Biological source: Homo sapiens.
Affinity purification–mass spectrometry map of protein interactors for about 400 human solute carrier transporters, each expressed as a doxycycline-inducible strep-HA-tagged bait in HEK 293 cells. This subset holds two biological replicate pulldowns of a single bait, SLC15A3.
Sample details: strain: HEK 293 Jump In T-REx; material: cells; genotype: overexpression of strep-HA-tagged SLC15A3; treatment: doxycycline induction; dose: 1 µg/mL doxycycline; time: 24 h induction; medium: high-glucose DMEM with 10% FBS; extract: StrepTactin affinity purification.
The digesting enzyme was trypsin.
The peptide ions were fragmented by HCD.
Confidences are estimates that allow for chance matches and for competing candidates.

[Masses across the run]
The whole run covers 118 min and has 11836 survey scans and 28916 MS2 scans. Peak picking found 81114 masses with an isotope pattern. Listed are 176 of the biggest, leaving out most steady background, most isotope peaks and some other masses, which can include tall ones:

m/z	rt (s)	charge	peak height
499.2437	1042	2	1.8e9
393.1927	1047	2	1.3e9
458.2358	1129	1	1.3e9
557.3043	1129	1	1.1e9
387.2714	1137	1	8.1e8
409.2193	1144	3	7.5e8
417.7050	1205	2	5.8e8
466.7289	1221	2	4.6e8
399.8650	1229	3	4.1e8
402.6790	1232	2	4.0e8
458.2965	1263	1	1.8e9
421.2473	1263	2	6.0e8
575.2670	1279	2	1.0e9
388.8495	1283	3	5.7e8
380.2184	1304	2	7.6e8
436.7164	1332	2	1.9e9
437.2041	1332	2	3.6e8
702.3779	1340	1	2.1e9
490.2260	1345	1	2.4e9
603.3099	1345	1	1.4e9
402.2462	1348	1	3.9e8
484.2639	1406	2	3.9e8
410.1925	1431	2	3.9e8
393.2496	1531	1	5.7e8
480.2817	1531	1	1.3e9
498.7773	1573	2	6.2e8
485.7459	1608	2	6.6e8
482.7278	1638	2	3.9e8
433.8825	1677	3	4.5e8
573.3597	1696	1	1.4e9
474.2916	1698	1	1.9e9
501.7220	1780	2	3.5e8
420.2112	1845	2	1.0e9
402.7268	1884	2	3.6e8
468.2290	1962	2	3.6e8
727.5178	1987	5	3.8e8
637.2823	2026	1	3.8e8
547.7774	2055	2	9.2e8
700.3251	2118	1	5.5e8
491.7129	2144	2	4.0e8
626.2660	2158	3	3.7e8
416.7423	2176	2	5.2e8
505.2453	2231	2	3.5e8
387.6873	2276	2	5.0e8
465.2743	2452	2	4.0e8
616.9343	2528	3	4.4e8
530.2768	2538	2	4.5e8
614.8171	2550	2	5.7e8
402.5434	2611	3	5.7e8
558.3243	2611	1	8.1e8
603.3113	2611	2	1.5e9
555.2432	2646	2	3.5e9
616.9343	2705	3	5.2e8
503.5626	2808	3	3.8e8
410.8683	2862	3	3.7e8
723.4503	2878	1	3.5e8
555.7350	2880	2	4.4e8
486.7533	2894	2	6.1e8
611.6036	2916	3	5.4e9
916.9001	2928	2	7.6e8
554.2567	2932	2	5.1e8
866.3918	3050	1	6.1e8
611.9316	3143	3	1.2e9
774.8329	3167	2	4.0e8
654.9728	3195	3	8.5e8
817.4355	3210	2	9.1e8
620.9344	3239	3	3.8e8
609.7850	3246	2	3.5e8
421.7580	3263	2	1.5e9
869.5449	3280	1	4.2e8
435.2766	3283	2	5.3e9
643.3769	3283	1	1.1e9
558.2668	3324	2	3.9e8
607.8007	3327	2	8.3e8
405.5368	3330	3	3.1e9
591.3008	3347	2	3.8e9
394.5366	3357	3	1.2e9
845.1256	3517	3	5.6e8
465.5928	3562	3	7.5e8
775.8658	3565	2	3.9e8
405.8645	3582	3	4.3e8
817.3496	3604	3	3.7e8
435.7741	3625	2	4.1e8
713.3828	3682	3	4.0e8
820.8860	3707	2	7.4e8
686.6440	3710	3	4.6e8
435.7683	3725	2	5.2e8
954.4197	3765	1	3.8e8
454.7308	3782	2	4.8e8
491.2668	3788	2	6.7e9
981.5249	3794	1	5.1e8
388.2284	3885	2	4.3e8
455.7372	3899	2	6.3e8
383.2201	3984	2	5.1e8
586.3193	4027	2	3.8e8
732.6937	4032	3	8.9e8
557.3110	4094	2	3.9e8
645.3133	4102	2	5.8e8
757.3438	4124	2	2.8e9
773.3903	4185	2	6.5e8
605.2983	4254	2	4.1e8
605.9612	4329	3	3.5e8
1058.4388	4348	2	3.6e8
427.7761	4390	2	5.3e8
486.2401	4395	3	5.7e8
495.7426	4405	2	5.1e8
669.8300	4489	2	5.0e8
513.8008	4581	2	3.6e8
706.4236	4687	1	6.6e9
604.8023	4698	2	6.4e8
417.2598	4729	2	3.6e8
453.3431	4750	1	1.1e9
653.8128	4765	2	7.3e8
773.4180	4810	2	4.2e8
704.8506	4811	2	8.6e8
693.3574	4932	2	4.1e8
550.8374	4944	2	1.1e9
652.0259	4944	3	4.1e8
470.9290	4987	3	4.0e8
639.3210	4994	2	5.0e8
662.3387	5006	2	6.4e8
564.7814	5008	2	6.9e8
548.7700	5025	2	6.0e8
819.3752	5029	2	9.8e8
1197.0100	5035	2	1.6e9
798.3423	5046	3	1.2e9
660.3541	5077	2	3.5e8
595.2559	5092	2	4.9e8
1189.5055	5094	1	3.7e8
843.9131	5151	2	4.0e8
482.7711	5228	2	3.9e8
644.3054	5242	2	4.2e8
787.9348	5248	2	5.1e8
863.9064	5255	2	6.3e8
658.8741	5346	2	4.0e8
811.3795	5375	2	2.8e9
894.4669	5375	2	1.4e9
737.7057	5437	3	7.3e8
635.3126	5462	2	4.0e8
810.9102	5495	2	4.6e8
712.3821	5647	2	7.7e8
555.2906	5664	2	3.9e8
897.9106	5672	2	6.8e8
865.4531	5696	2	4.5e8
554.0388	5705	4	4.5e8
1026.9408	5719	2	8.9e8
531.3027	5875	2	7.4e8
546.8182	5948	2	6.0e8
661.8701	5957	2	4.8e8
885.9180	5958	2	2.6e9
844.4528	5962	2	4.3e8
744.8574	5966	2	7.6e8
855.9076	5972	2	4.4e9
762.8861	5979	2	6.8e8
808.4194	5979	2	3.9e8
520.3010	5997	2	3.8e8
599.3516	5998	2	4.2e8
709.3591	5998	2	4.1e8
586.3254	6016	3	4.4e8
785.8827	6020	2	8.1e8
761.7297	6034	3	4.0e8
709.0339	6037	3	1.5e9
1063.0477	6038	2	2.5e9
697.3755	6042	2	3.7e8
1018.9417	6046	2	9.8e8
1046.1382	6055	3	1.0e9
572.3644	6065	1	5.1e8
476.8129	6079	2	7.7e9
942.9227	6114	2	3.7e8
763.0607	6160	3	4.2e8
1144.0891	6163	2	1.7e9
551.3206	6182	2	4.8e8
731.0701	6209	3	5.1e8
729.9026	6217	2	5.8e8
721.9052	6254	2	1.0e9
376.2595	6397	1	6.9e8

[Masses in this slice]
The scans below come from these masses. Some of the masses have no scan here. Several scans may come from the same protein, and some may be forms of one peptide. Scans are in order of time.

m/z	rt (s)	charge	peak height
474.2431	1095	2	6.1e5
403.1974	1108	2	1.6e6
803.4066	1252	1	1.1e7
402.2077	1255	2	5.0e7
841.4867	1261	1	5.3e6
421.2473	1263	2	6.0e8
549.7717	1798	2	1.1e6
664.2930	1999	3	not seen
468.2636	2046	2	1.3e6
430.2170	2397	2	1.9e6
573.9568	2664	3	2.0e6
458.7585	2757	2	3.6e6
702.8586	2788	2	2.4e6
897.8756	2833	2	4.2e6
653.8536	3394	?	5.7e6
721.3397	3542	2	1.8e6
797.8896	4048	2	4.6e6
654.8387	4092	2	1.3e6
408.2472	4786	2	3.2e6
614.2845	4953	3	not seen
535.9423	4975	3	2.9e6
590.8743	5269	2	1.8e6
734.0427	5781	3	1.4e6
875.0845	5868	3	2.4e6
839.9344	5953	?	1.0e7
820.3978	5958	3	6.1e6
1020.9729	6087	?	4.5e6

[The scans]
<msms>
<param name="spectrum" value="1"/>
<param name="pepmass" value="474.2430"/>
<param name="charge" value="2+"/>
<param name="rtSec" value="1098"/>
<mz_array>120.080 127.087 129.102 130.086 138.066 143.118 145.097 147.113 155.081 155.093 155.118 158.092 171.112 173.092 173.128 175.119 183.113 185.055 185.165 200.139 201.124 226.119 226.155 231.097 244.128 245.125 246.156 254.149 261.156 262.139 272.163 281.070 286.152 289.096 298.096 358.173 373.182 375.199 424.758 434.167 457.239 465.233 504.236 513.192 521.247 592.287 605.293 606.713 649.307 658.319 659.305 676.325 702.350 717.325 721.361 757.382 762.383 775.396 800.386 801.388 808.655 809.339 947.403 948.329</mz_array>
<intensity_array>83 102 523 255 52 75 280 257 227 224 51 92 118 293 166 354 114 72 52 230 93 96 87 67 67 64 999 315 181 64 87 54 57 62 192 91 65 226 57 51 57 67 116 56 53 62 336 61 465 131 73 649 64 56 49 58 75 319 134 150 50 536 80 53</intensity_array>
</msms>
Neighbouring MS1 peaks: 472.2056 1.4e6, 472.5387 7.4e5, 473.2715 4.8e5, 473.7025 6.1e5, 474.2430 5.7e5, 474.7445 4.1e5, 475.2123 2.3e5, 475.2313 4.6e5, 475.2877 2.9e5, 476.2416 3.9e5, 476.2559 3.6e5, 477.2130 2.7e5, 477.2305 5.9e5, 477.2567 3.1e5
Proposed peptide: ATVATENNK (very high, 99%)
Ions assigned: 676.33 is y(6), 129.10 is y(1)-H2O, 605.29 is y(5), 775.40 is y(7), 254.15 is b(3)-H2O, 173.09 is b(2), 145.10 is a(2), 147.11 is y(1), 130.09 is y(1)-NH3, 155.08 is b(2)-H2O, 375.20 is y(3), 261.16 is y(2), 173.13 is internal TV-CO, 658.32 is y(6)-H2O, 171.11 is internal VA, 504.24 is y(4), 183.11 is internal TV-H2O, 201.12 is internal TV, 358.17 is y(3)-NH3, 272.16 is b(3), 143.12 is internal VA-CO, 659.31 is y(6)-NH3, 231.10 is internal TE, 465.23 is parent-H2O++, 244.13 is y(2)-NH3, 757.38 is y(7)-H2O

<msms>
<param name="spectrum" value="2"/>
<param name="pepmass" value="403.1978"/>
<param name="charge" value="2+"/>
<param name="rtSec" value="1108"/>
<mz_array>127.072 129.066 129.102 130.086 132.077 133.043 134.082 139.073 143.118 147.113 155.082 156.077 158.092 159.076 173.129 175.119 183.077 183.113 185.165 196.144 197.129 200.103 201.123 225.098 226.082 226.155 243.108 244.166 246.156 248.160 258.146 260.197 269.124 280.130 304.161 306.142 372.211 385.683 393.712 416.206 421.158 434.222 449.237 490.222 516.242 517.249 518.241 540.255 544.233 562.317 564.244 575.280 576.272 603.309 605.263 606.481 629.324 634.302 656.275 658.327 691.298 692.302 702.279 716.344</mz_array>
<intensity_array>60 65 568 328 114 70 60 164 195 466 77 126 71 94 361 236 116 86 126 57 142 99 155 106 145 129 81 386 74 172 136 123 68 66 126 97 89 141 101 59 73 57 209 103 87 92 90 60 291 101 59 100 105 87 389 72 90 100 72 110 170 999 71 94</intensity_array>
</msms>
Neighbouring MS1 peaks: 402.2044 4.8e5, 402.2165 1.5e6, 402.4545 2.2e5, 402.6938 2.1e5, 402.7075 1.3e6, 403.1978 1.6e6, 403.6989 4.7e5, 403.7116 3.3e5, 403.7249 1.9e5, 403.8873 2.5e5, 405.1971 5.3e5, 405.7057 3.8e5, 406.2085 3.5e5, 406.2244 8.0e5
Proposed peptide: ISSNC(+57.02)PK (very high, 98%)
Ions assigned: 692.30 is y(6), 129.10 is y(1)-H2O, 147.11 is y(1), 244.17 is y(2), 173.13 is a(2), 130.09 is y(1)-NH3, 201.12 is b(2), 226.16 is y(2)-H2O, 518.24 is y(4), 183.11 is b(2)-H2O, 133.04 is imm C(cam)

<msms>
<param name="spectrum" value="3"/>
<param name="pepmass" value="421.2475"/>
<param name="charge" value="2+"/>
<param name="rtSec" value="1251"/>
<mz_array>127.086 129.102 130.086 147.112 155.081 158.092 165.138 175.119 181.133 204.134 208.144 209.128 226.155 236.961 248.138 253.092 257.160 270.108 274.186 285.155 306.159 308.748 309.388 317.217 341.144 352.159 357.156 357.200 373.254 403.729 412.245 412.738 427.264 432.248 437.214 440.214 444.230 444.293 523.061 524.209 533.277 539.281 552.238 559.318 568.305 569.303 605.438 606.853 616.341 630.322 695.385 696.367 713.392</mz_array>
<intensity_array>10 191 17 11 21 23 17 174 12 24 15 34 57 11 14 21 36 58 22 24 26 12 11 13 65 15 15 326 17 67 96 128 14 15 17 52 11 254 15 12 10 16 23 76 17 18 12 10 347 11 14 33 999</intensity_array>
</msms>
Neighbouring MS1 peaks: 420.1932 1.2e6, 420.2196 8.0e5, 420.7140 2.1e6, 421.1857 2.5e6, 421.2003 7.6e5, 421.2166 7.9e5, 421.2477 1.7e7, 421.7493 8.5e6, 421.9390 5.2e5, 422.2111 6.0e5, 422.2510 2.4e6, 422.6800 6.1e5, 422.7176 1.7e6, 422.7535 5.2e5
Proposed peptide: KPNDLVR (high, 90%)
Ions assigned: 713.39 is y(6), 616.34 is y(5), 357.20 is y(6)++, 175.12 is y(1), 412.74 is parent-NH3++, 412.25 is parent-H2O++, 226.16 is b(2), 440.21 is internal PNDL, 257.16 is y(2)-NH3, 209.13 is b(2)-NH3, 696.37 is y(6)-NH3, 158.09 is y(1)-NH3, 274.19 is y(2), 437.21 is b(4)-H2O, 568.31 is b(5), 539.28 is internal PNDLV, 208.14 is b(2)-H2O, 695.39 is y(6)-H2O

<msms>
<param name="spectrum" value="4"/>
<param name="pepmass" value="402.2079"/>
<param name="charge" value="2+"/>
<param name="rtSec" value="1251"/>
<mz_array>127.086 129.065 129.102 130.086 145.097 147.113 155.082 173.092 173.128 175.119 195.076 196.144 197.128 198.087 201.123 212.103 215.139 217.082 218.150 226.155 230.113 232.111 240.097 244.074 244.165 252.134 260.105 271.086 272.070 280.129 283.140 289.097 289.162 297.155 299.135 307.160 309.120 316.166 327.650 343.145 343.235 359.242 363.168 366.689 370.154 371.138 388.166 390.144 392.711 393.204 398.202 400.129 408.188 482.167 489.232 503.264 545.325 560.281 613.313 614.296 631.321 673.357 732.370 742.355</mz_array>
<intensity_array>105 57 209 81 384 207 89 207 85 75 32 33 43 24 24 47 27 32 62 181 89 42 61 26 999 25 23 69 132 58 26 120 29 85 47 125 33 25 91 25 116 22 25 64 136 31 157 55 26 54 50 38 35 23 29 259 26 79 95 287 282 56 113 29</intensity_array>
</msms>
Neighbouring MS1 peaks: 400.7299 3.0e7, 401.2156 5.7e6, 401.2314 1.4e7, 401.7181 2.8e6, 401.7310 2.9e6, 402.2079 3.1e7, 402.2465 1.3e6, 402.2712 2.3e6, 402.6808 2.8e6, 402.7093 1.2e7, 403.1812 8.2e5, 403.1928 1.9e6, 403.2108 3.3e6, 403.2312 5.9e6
Proposed peptide: ATQC(+57.02)VPK (very high, 99%)
Ions assigned: 244.17 is y(2), 145.10 is a(2), 614.30 is y(5)-NH3, 631.32 is y(5), 503.26 is y(4), 129.10 is y(1)-H2O, 147.11 is y(1), 173.09 is b(2), 226.16 is y(2)-H2O, 388.17 is internal QC(+57.02)V, 289.10 is internal QC(+57.02), 343.24 is y(3), 732.37 is y(6), 230.11 is internal TQ, 155.08 is b(2)-H2O, 130.09 is y(1)-NH3, 366.69 is y(6)++, 390.14 is internal TQC(+57.02), 393.20 is parent-H2O++, 212.10 is internal TQ-H2O, 197.13 is internal VP, 232.11 is internal C(+57.02)V-CO, 283.14 is b(3)-H2O, 316.17 is y(5)++, 252.13 is y(4)++, 260.11 is internal C(+57.02)V

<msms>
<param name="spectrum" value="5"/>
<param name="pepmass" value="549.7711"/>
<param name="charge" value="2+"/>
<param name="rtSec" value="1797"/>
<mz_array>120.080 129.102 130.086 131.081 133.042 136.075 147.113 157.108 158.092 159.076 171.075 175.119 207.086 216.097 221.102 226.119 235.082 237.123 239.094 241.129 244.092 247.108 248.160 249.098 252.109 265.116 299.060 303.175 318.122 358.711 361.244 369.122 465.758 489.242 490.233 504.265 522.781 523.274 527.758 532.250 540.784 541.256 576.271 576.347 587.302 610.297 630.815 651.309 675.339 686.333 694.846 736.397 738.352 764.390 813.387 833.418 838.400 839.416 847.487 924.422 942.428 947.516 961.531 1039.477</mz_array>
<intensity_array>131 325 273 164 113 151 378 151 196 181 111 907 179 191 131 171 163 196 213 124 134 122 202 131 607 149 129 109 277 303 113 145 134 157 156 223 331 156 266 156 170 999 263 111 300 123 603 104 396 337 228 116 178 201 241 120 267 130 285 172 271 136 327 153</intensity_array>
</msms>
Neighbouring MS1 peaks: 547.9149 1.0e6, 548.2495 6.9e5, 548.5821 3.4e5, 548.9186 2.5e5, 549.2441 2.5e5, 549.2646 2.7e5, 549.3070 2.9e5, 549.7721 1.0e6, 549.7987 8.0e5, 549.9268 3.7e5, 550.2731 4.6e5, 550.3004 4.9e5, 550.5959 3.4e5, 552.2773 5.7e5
Proposed peptide: REYTTIC(+57.02)R (very high, 99%)
Ions assigned: 541.26 is parent-NH3++, 175.12 is y(1), 318.12 is y(2)-NH3, 942.43 is y(7), 813.39 is y(6), 764.39 is b(6), 158.09 is y(1)-NH3, 924.42 is b(7), 532.25 is b(4)-H2O, 136.08 is imm Y, 157.11 is y(1)-H2O, 736.40 is a(6), 133.04 is imm C(cam), 651.31 is b(5)
Another precursor seems to contribute: HNTAVSQLTK, 2+, precursor 549.80. Ions: 147.11 is y(1), 248.16 is y(2), 252.11 is b(2), 361.24 is y(3), 738.35 is b(7), 847.49 is y(8), 961.53 is y(9)

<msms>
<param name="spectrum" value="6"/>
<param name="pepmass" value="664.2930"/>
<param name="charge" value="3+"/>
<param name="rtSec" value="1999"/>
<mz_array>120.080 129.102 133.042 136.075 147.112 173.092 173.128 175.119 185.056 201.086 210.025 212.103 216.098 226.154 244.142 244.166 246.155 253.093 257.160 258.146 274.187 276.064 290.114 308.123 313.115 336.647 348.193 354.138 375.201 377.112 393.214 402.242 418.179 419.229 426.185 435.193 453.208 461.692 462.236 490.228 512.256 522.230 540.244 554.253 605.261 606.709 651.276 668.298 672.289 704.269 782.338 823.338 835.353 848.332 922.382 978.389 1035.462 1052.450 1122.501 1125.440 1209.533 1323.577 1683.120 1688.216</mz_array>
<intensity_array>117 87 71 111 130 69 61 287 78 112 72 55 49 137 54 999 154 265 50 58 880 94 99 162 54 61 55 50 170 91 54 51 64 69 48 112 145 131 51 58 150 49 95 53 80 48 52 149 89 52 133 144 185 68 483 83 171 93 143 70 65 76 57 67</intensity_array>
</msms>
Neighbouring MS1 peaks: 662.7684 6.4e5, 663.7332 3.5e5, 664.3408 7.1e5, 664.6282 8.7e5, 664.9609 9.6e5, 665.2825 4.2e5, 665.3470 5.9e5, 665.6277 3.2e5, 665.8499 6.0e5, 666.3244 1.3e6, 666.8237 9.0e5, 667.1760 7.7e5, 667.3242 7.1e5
Proposed peptide: HDTVSQNSSLSYC(+57.02)HEAR (very high, 99%)
Ions assigned: 922.38 is y(7), 175.12 is y(1), 253.09 is b(2), 835.35 is y(6), 1035.46 is y(8), 375.20 is y(3), 246.16 is y(2), 512.26 is y(4), 668.30 is b(6), 453.21 is b(4), 1122.50 is y(9), 782.34 is b(7), 461.69 is y(7)++, 435.19 is b(8)++, 201.09 is internal EA, 136.08 is imm Y, 540.24 is b(5), 1052.45 is b(10)-NH3, 672.29 is y(5), 605.26 is y(10)++, 1323.58 is y(11), 133.04 is imm C(cam), 173.09 is internal EA-CO, 1209.53 is y(10), 418.18 is y(6)++, 336.65 is y(5)++, 651.28 is b(6)-NH3, 354.14 is b(3), 216.10 is internal SQ, 522.23 is b(5)-H2O, 426.19 is b(8)-H2O++

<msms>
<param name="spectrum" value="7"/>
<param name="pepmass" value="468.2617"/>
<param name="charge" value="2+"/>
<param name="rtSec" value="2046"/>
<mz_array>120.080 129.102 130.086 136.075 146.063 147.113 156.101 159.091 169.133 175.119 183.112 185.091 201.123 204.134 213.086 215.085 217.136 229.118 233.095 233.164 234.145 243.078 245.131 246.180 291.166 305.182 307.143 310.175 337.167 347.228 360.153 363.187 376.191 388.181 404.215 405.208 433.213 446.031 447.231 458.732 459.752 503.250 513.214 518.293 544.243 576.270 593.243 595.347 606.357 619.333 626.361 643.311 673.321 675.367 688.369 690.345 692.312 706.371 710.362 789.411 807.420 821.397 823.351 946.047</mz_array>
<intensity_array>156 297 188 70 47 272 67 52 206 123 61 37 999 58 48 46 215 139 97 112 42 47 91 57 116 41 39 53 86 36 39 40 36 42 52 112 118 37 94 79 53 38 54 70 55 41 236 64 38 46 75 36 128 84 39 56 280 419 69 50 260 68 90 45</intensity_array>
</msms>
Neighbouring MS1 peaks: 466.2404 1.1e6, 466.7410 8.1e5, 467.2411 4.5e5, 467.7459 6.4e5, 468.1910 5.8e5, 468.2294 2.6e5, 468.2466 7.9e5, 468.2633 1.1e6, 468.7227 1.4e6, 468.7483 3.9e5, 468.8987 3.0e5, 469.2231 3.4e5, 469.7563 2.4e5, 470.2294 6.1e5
Proposed peptide: KPDFTTVK (very high, 99%)
Ions assigned: 129.10 is y(1)-H2O, 147.11 is y(1), 807.42 is y(7), 130.09 is y(1)-NH3, 120.08 is imm F, 673.32 is b(6)-NH3, 337.17 is b(6)-NH3++, 710.36 is y(6), 595.35 is y(5), 246.18 is y(2), 690.35 is b(6), 459.75 is parent-NH3++, 404.22 is y(7)++, 789.41 is b(7), 360.15 is internal PDF, 347.23 is y(3)
Another precursor seems to contribute: DISTLNSGK, 2+, precursor 467.75. Ions: 204.13 is y(2), 229.12 is b(2), 291.17 is y(3), 405.21 is y(4), 518.29 is y(5), 706.37 is y(7)

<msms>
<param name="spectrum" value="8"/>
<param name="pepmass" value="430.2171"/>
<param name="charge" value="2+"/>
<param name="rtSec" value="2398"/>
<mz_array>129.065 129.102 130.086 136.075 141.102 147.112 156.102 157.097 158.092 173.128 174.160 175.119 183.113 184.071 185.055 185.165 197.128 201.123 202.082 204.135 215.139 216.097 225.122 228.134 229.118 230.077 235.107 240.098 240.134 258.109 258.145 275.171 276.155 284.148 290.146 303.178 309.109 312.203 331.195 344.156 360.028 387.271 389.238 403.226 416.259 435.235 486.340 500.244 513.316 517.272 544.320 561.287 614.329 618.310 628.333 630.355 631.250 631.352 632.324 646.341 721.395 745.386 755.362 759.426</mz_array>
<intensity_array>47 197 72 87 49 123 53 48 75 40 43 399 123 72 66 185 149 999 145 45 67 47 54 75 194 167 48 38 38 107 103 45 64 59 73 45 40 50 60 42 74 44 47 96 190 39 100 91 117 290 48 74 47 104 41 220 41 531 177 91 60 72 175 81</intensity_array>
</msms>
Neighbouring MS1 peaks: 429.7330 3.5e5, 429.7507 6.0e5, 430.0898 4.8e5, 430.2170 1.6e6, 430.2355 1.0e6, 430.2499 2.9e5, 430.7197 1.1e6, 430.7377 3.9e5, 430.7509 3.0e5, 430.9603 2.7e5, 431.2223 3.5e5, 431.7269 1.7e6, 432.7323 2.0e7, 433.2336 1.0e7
Proposed peptide: NDLNLDR (very high, 99%)
Ions assigned: 175.12 is y(1), 517.27 is y(4), 630.36 is y(5), 230.08 is b(2), 202.08 is a(2), 403.23 is y(3), 500.24 is y(4)-NH3, 158.09 is y(1)-NH3, 290.15 is y(2), 745.39 is y(6)

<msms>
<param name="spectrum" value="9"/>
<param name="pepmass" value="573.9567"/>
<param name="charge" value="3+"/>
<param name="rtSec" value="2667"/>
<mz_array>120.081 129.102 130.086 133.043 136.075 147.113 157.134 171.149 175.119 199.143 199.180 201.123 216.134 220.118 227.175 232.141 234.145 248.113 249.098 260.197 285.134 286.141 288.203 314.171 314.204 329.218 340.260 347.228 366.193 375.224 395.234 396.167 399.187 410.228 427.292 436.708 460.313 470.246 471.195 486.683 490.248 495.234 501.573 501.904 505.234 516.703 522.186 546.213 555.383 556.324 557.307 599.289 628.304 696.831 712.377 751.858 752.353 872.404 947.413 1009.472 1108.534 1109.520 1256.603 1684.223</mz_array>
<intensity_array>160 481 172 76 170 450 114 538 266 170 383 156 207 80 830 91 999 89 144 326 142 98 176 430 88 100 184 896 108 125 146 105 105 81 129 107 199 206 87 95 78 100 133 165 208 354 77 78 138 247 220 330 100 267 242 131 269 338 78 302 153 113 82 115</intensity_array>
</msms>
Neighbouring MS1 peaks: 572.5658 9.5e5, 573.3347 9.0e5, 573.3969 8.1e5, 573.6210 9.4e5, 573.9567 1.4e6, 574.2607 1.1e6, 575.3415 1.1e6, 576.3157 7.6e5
Proposed peptide: unknown
Seems to contain ions of: VVQHFVHC(+57.02)IETHGR, 3+, precursor 573.62. Ions: 175.12 is y(1), 199.14 is b(2), 232.14 is y(2), 470.25 is y(4), 599.29 is y(5), 712.38 is y(6), 872.40 is y(7), 1108.53 is y(9)

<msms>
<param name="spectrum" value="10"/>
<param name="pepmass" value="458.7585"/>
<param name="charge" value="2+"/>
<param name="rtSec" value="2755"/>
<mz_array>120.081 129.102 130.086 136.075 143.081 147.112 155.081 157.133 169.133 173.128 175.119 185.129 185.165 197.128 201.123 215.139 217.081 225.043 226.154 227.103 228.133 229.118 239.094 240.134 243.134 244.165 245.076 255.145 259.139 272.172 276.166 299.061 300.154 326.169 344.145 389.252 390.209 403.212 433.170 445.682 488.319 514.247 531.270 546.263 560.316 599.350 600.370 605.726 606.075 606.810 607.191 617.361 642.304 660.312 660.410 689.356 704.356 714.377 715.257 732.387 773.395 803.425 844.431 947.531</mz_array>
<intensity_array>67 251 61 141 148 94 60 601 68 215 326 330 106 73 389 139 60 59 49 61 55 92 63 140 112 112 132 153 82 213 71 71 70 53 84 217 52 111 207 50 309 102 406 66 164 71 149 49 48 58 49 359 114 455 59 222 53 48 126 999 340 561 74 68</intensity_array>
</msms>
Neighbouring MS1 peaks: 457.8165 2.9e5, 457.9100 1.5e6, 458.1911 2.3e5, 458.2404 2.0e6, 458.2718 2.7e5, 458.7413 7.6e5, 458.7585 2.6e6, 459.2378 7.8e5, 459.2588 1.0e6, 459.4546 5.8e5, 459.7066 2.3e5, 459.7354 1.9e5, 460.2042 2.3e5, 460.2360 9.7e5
Proposed peptide: LADEVITR (very high, 99%)
Ions assigned: 732.39 is y(6), 157.13 is a(2), 803.43 is y(7), 617.36 is y(5), 185.13 is b(2), 175.12 is y(1), 488.32 is y(4), 389.25 is y(3), 344.15 is internal DEV, 259.14 is y(2)-NH3, 599.35 is y(5)-H2O, 276.17 is y(2), 300.15 is b(3), 714.38 is y(6)-H2O

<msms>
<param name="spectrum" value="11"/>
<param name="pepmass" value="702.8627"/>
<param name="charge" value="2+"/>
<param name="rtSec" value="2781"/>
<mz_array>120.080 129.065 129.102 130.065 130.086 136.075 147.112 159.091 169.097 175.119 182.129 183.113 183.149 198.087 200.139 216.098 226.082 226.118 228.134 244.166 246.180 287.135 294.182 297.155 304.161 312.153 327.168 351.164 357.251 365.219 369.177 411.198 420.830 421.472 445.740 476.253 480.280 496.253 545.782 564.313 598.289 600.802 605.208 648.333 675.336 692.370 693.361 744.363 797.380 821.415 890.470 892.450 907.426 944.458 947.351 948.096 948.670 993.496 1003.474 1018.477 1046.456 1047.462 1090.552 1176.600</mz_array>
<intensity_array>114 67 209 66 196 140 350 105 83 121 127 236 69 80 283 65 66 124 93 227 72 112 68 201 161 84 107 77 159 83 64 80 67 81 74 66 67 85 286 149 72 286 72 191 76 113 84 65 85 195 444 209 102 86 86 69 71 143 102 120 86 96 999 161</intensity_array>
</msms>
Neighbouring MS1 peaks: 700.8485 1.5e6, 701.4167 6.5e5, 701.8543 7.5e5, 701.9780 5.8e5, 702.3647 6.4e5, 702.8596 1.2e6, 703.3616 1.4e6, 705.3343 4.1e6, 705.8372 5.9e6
Proposed peptide: VSQPTAEQAQAFK (very high, 99%)
Ions assigned: 1090.55 is y(10), 147.11 is y(1), 600.80 is y(11)-H2O++, 545.78 is y(10)++, 892.45 is y(8), 129.10 is y(1)-H2O, 297.16 is b(3)-H2O, 130.09 is y(1)-NH3, 821.42 is y(7), 564.31 is y(5), 993.50 is y(9), 226.12 is internal QP, 120.08 is imm F, 692.37 is y(6), 327.17 is internal QPT, 365.22 is y(3), 169.10 is b(2)-H2O, 198.09 is internal SQ-H2O, 294.18 is y(2), 476.25 is y(4)-NH3, 216.10 is internal SQ

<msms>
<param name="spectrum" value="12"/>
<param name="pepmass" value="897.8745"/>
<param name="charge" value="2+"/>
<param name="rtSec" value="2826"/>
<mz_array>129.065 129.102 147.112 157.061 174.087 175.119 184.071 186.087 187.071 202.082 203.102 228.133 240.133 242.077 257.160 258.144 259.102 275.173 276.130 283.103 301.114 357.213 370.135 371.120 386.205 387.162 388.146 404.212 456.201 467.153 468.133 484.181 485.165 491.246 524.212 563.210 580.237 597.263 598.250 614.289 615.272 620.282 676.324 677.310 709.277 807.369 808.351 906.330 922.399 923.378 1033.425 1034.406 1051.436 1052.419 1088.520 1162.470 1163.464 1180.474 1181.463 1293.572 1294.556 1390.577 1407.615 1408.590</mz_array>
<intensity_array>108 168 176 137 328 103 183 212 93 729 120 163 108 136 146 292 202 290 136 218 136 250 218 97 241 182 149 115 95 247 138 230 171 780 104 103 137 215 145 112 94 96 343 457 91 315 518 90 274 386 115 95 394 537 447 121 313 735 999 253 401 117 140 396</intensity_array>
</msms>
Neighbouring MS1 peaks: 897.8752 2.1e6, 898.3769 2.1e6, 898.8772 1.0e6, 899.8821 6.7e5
Proposed peptide: NSGQ(+0.98)NLEEDMGQSEQK (moderate, 65%); alternatively NSGQNLEEDMGQ(+0.98)SEQK (very low, 15%); alternatively NSGQN(+0.98)LEEDMGQSEQK (very low, 15%)
Ions assigned for the leading candidate: 491.25 is y(4), 1180.47 is y(10), 202.08 is b(2), 1051.44 is y(9), 676.32 is y(6), 174.09 is a(2), 807.37 is y(7), 258.14 is y(2)-NH3, 275.17 is y(2), 922.40 is y(8), 1293.57 is y(11), 386.21 is y(3)-H2O, 484.18 is b(5)-H2O, 370.14 is b(4)-H2O, 597.26 is b(6)-H2O, 186.09 is internal GQ, 259.10 is b(3), 184.07 is b(2)-H2O, 147.11 is y(1), 485.17 is b(5)-NH3, 129.10 is y(1)-H2O, 228.13 is internal NL, 388.15 is b(4), 257.16 is y(2)-H2O, 598.25 is b(6)-NH3, 1407.62 is y(12), 242.08 is b(3)-NH3, 301.11 is internal GQ(+0.98)N, 1162.47 is y(10)-H2O, 1390.58 is y(12)-NH3, 404.21 is y(3), 1033.43 is y(9)-H2O, 371.12 is b(4)-NH3, 1034.41 is y(9)-NH3, 615.27 is b(6), 187.07 is internal GQ(+0.98)

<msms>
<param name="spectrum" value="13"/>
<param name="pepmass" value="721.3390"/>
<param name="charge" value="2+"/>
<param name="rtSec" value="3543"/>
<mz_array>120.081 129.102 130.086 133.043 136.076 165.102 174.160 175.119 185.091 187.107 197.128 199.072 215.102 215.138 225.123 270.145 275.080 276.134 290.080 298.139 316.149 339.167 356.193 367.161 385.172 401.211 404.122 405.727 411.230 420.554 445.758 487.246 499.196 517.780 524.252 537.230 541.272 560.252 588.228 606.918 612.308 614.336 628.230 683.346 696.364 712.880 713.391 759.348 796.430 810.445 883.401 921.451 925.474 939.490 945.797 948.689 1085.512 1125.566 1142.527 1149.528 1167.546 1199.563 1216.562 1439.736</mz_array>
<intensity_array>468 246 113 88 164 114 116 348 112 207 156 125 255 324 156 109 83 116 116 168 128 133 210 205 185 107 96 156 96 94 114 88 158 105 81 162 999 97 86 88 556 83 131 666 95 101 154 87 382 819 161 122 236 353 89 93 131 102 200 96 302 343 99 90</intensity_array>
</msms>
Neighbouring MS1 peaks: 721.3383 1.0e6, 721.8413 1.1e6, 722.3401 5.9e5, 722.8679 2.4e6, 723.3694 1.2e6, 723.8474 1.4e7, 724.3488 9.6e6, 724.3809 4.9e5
Proposed peptide: ELGGC(+57.02)ELAAPGPDR (very high, 99%)
Ions assigned: 541.27 is y(5), 683.35 is y(7), 612.31 is y(6), 796.43 is y(8), 175.12 is y(1), 215.14 is a(2), 925.47 is y(9), 367.16 is internal PGPD, 1142.53 is y(11), 883.40 is b(9)-H2O, 499.20 is b(5)-H2O, 225.12 is b(2)-H2O, 339.17 is b(4)-H2O, 1085.51 is y(10), 290.08 is internal C(+57.02)E, 404.12 is internal GGC(+57.02)E, 133.04 is imm C(cam), 275.08 is internal GGC(+57.02), 524.25 is y(5)-NH3

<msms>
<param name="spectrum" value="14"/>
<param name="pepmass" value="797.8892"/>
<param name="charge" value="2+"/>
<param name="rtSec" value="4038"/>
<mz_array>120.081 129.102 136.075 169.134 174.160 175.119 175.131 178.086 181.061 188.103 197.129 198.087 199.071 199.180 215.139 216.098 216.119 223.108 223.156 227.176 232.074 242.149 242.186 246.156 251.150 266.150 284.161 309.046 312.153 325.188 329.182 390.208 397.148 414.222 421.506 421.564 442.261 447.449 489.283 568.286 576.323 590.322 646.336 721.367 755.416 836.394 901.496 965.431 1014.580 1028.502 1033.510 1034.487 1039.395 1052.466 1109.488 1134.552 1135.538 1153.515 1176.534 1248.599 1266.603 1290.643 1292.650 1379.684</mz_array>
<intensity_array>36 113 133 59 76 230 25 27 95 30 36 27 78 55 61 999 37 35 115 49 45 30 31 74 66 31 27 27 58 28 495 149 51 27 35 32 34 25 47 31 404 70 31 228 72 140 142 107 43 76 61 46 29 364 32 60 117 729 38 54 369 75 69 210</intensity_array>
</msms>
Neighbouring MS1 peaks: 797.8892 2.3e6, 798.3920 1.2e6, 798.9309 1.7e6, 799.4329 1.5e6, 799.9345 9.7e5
Proposed peptide: SQLLTSEDMTVSQR (very high, 99%)
Ions assigned: 216.10 is b(2), 1153.52 is y(10), 329.18 is b(3), 1266.60 is y(11), 1052.47 is y(9), 175.12 is y(1), 721.37 is y(6), 1379.68 is y(12), 390.21 is y(3), 836.39 is y(7), 965.43 is y(8), 199.07 is b(2)-NH3, 590.32 is y(5), 215.14 is internal LT, 312.15 is b(3)-NH3, 199.18 is internal LL-CO, 1248.60 is y(11)-H2O, 227.18 is internal LL, 489.28 is y(4), 197.13 is internal LT-H2O, 442.26 is b(4), 242.15 is internal QL, 188.10 is a(2), 198.09 is b(2)-H2O

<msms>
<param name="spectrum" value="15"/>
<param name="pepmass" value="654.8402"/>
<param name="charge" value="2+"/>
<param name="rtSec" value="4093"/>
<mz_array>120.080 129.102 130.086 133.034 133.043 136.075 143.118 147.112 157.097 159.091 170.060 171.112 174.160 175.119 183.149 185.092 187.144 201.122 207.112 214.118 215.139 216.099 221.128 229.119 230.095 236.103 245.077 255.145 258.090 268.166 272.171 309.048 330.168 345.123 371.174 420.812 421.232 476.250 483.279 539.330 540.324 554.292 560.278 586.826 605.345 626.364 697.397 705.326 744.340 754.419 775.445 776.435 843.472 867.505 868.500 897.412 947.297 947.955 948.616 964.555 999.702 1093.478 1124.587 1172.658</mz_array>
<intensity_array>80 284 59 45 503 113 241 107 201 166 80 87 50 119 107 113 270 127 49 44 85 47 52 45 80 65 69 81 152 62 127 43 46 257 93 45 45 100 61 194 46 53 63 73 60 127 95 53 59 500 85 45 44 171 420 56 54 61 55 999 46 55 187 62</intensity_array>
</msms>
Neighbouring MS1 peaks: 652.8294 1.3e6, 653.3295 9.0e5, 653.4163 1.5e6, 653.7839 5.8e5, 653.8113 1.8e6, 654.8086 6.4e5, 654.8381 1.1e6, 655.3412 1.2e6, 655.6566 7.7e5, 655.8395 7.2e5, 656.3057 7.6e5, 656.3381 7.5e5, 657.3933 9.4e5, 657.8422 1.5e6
Proposed peptide: SPC(+57.02)PLGASPGLPR (very high, 99%)
Ions assigned: 964.56 is y(10), 133.04 is imm C(cam), 754.42 is y(8), 345.12 is b(3), 157.10 is a(2), 539.33 is y(5), 1124.59 is y(11), 867.51 is y(9), 272.17 is y(2), 626.36 is y(6), 175.12 is y(1), 185.09 is b(2), 697.40 is y(7), 371.17 is internal C(+57.02)PL, 255.15 is y(2)-NH3, 268.17 is internal PLG, 216.10 is internal GAS

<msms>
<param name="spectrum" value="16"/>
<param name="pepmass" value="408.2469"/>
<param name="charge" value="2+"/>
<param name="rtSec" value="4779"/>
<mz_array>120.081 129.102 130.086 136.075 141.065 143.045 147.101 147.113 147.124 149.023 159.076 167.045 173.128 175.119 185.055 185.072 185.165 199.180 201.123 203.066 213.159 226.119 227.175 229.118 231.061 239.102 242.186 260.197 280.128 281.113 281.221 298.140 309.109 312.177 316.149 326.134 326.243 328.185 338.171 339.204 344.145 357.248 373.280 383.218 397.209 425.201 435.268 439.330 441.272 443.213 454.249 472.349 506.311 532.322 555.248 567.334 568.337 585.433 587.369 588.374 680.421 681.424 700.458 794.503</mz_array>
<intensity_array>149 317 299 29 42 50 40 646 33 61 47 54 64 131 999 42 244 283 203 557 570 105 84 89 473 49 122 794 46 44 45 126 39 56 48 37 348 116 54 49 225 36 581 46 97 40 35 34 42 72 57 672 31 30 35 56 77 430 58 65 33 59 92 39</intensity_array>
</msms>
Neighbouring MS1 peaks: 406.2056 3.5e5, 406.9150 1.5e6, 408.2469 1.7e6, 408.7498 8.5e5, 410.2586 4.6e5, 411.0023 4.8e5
Proposed peptide: DDLVLLK (very high, 99%)
Ions assigned: 260.20 is y(2), 472.35 is y(4), 147.11 is y(1), 373.28 is y(3), 213.16 is internal LV, 203.07 is a(2), 231.06 is b(2), 585.43 is y(5), 326.24 is internal LVL, 129.10 is y(1)-H2O, 130.09 is y(1)-NH3, 199.18 is internal LL-CO, 185.17 is internal LV-CO, 344.15 is b(3), 201.12 is internal DL-CO, 242.19 is y(2)-H2O, 328.19 is internal DLV, 700.46 is y(6), 229.12 is internal DL, 227.18 is internal LL, 443.21 is b(4), 316.15 is a(3), 441.27 is internal DLVL, 425.20 is b(4)-H2O, 326.13 is b(3)-H2O, 439.33 is internal LVLL

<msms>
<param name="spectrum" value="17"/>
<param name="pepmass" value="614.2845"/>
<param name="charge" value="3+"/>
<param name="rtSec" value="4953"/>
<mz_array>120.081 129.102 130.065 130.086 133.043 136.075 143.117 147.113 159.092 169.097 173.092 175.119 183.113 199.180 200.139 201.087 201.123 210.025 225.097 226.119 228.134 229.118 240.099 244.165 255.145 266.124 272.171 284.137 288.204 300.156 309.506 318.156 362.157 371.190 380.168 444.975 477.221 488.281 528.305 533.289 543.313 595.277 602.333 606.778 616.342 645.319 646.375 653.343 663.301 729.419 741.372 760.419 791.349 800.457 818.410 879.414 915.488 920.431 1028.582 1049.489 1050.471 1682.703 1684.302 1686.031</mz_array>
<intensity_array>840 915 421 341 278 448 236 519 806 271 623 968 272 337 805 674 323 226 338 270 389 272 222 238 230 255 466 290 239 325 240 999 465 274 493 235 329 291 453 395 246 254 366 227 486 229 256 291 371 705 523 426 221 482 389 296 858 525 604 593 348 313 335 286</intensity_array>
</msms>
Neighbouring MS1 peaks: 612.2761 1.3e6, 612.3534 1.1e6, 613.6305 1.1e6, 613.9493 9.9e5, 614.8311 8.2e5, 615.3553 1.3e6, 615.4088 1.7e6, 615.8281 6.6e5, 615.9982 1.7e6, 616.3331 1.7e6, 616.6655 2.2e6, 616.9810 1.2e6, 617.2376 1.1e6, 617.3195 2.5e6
Proposed peptide: HQNPWQEC(+57.02)NLNLMR selected as M+1 (very high, 99%)
Ions assigned: 175.12 is y(1), 159.09 is imm W, 1049.49 is y(8), 920.43 is y(7), 380.17 is b(3), 362.16 is b(3)-H2O, 760.42 is y(6), 533.29 is y(4), 663.30 is b(5), 477.22 is b(4), 133.04 is imm C(cam), 646.38 is y(5), 266.12 is b(2), 791.35 is b(6)

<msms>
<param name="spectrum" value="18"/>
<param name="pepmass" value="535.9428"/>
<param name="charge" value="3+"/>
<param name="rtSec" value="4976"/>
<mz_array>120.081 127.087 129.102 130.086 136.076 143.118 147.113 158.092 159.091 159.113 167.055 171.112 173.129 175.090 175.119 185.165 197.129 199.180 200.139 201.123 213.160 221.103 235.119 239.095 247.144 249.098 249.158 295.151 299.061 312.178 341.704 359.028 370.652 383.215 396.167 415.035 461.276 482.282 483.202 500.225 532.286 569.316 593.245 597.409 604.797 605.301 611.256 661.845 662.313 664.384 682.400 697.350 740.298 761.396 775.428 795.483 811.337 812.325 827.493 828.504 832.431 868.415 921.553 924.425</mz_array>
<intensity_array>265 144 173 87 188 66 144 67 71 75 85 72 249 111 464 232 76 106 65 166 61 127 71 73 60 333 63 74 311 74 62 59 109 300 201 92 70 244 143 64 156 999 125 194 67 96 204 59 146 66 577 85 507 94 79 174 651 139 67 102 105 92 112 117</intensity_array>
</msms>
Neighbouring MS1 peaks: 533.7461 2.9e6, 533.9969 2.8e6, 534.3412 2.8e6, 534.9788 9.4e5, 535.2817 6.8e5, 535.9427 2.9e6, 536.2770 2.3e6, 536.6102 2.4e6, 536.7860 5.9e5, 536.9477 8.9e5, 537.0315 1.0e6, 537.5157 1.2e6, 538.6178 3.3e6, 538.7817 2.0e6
Proposed peptide: (-17.03)-QHFSQEALLSVAHR (very high, 99%)
Ions assigned: 569.32 is y(5), 811.34 is b(7), 682.40 is y(6), 740.30 is b(6), 175.12 is y(1), 249.10 is b(2), 383.22 is y(3), 120.08 is imm F, 173.13 is internal LS-CO, 482.28 is y(4), 611.26 is b(5), 396.17 is b(3), 795.48 is y(7), 201.12 is internal LS, 483.20 is b(4), 221.10 is a(2), 593.25 is b(5)-H2O, 924.43 is b(8), 370.65 is b(6)++, 295.15 is y(2)-NH3, 312.18 is y(2), 171.11 is internal VA, 158.09 is y(1)-NH3, 664.38 is y(6)-H2O, 143.12 is internal VA-CO, 500.23 is internal HFSQ, 341.70 is y(6)++

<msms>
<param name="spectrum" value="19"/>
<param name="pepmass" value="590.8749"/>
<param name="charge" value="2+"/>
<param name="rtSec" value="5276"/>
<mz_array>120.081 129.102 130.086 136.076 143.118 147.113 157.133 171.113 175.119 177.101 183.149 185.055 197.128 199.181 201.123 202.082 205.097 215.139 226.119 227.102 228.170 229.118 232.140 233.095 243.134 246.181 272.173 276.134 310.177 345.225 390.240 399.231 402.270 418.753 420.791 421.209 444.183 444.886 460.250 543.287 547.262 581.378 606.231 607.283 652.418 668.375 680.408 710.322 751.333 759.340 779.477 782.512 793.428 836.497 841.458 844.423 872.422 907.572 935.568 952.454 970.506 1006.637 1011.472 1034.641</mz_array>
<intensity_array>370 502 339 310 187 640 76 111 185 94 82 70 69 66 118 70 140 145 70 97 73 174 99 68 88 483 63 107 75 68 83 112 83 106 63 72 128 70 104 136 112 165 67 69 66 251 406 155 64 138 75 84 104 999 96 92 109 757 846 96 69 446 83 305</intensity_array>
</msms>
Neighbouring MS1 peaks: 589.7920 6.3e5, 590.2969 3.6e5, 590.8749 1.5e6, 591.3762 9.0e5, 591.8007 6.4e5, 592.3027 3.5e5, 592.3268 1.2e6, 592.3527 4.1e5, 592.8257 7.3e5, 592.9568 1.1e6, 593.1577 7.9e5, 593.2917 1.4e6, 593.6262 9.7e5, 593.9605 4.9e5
Proposed peptide: T(+27.99)LRPALVGVVK (moderate, 70%); alternatively (+27.99)-TLRPALVGVVK (very low, 5%)
Ions assigned for the leading candidate: 836.50 is b(8), 935.57 is b(9), 907.57 is a(9), 147.11 is y(1), 129.10 is y(1)-H2O, 246.18 is y(2), 1006.64 is a(10), 680.41 is b(6), 130.09 is y(1)-NH3, 1034.64 is b(10), 215.14 is a(2), 399.23 is b(3), 418.75 is b(8)++, 243.13 is b(2), 782.51 is y(8), 390.24 is b(7)++, 402.27 is y(4), 779.48 is b(7), 228.17 is y(2)-H2O

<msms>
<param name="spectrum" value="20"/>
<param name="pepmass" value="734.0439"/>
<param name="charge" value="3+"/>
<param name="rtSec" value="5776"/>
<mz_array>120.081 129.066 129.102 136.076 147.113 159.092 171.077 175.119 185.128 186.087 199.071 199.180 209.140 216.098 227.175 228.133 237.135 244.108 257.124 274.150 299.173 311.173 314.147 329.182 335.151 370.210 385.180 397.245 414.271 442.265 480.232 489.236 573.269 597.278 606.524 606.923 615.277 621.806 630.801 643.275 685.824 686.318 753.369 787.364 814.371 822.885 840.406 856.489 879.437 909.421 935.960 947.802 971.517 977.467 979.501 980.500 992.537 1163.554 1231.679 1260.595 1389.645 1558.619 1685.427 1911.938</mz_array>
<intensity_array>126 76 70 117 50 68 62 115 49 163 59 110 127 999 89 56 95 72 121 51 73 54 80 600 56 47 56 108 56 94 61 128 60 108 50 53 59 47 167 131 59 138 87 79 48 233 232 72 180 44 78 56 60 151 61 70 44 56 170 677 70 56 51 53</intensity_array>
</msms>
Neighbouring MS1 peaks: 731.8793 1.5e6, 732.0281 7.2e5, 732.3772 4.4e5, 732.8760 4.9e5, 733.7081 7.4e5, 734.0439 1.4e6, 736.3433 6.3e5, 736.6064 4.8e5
Proposed peptide: TNLLIANAQPWHSGVYVC(+57.02)R selected as M+1 (very high, 99%)
Ions assigned: 216.10 is b(2), 1260.60 is y(10), 329.18 is b(3), 822.89 is y(14)++, 840.41 is y(7), 879.44 is y(15)++, 630.80 is y(10)++, 186.09 is internal AN, 977.47 is y(8), 686.32 is y(11)-NH3++, 489.24 is y(8)++, 257.12 is internal ANA, 136.08 is imm Y, 175.12 is y(1), 199.18 is internal LL-CO, 597.28 is y(4), 442.27 is b(4), 227.18 is internal LL, 753.37 is y(6), 314.15 is internal NAQ, 787.36 is y(13)++, 935.96 is y(16)++, 299.17 is internal IAN, 159.09 is imm W, 480.23 is y(8)-H2O++, 573.27 is y(9)-H2O++, 685.82 is y(11)-H2O++, 199.07 is b(2)-NH3, 335.15 is y(2), 1163.55 is y(9), 385.18 is internal ANAQ, 414.27 is a(4), 228.13 is internal NL, 311.17 is b(3)-H2O, 185.13 is internal IA, 814.37 is y(14)-NH3++, 621.81 is y(10)-H2O++, 370.21 is internal IANA

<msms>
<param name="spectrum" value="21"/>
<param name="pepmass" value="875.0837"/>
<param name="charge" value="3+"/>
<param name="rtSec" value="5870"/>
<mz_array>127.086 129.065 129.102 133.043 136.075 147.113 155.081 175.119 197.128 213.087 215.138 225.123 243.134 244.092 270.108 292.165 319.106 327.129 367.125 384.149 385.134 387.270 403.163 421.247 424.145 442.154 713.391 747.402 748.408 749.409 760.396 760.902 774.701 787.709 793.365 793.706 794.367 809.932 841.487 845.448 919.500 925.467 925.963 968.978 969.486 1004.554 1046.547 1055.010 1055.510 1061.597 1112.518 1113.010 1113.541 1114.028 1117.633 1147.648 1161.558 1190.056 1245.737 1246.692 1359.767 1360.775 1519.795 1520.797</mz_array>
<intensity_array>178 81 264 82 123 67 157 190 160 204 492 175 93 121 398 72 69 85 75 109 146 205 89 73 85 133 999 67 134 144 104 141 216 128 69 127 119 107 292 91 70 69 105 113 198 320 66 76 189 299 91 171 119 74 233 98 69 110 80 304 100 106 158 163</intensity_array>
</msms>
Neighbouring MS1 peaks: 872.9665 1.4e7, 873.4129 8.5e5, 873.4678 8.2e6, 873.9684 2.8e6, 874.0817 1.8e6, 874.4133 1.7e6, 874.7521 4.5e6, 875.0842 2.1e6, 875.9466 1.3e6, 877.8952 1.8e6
Proposed peptide: EIGPDGDSC(+57.02)AVC(+57.02)IELYKPNDLVR selected as M+3 (very high, 99%)
Ions assigned: 713.39 is y(6), 215.14 is a(2), 270.11 is internal GPD, 1004.55 is y(8), 841.49 is y(7), 1117.63 is y(9), 387.27 is y(3), 213.09 is internal PD, 969.49 is y(16)++ isotope, 175.12 is y(1), 1055.51 is y(18)++ isotope, 127.09 is internal GP-CO, 225.12 is b(2)-H2O, 1113.01 is y(19)++ isotope, 1520.80 is y(12) isotope, 1519.80 is y(12), 155.08 is internal GP, 385.13 is internal PDGD, 760.90 is y(12)++ isotope, 136.08 is imm Y, 968.98 is y(16)++, 809.93 is y(13)++, 1360.78 is y(11) isotope, 925.96 is y(15)++ isotope, 760.40 is y(12)++, 1359.77 is y(11), 243.13 is b(2), 1112.52 is y(19)++, 845.45 is y(14)++, 403.16 is internal C(+57.02)IE, 327.13 is internal PND, 133.04 is imm C(cam), 1055.01 is y(18)++, 421.25 is y(7)++, 292.17 is internal YK, 319.11 is internal SC(+57.02)A, 925.47 is y(15)++

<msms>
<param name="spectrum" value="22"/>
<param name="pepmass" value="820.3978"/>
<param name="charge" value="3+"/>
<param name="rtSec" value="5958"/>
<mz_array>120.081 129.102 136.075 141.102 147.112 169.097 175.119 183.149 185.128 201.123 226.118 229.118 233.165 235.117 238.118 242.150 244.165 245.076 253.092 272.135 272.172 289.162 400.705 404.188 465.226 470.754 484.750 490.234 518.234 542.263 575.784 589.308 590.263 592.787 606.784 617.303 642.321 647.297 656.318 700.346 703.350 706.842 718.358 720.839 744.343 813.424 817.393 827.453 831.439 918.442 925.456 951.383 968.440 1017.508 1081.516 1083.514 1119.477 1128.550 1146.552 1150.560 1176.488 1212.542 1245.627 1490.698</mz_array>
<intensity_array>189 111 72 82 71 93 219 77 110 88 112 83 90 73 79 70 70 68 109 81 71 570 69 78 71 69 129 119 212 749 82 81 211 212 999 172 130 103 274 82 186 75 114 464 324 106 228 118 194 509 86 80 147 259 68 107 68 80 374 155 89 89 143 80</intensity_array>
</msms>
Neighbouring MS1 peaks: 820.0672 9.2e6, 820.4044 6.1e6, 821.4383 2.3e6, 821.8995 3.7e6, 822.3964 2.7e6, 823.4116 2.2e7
Proposed peptide: no peptide assigned

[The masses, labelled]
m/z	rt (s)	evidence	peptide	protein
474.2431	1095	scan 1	ATVATENNK	UBR5
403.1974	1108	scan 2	ISSNC(+57.02)PK	ARAF
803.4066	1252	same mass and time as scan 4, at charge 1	ATQC(+57.02)VPK	GRPEL1
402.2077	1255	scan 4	ATQC(+57.02)VPK	GRPEL1
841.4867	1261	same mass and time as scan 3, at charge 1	KPNDLVR	RNF128 (or a close relative)
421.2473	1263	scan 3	KPNDLVR	RNF128 (or a close relative)
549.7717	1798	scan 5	REYTTIC(+57.02)R	PRKRA
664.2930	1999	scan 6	HDTVSQNSSLSYC(+57.02)HEAR	RTTN
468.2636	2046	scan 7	KPDFTTVK	IGDCC4
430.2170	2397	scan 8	NDLNLDR	DCAF6
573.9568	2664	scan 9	no label	-
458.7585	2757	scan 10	LADEVITR	DCAF6
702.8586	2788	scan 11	VSQPTAEQAQAFK	ARAF
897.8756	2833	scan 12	NSGQ(+0.98)NLEEDMGQSEQK (site uncertain)	GRPEL1
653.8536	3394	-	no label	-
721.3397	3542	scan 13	ELGGC(+57.02)ELAAPGPDR	IGDCC4
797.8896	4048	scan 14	SQLLTSEDMTVSQR	ESYT2
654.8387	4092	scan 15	SPC(+57.02)PLGASPGLPR	IGDCC4
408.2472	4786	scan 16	DDLVLLK	STX17
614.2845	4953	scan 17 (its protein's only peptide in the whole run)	HQNPWQEC(+57.02)NLNLMR selected as M+1	LIPT1 (rests on one peptide)
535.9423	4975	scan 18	(-17.03)-QHFSQEALLSVAHR	IGDCC4
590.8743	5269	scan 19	T(+27.99)LRPALVGVVK (uncertain)	GRPEL1, if the peptide is right
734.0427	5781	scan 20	TNLLIANAQPWHSGVYVC(+57.02)R selected as M+1	IGDCC4
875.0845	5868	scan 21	EIGPDGDSC(+57.02)AVC(+57.02)IELYKPNDLVR selected as M+3	RNF128
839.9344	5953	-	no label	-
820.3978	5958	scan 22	no label	-
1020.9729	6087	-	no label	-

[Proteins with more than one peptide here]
- Scans 2 and 11: 2 peptides of Serine/threonine-protein kinase A-Raf (ARAF, P10398). These scans cover residues 340-352 and 534-540 of its 606 residues.
- Scans 3 and 21: 2 peptides of E3 ubiquitin-protein ligase RNF128 (RNF128, Q8TEB7). These scans cover residues 269-291 of its 428 residues. 1 of the peptides could also come from a close relative.
- Scans 4 and 12: 2 peptides of GrpE protein homolog 1, mitochondrial (GRPEL1, Q9HAV7). These scans cover residues 35-50 and 121-127 of its 217 residues. Scan 19 may belong here too.
- Scans 7, 13, 15, 18 and 20: 5 peptides of Immunoglobulin superfamily DCC subclass member 4 (IGDCC4, Q8TDY8). These scans cover residues 220-233, 295-313, 772-779, 1183-1196 and 1231-1243 of its 1250 residues.
- Scans 8 and 10: 2 peptides of DDB1- and CUL4-associated factor 6 (DCAF6, Q58WW2). These scans cover residues 585-591 and 801-808 of its 860 residues.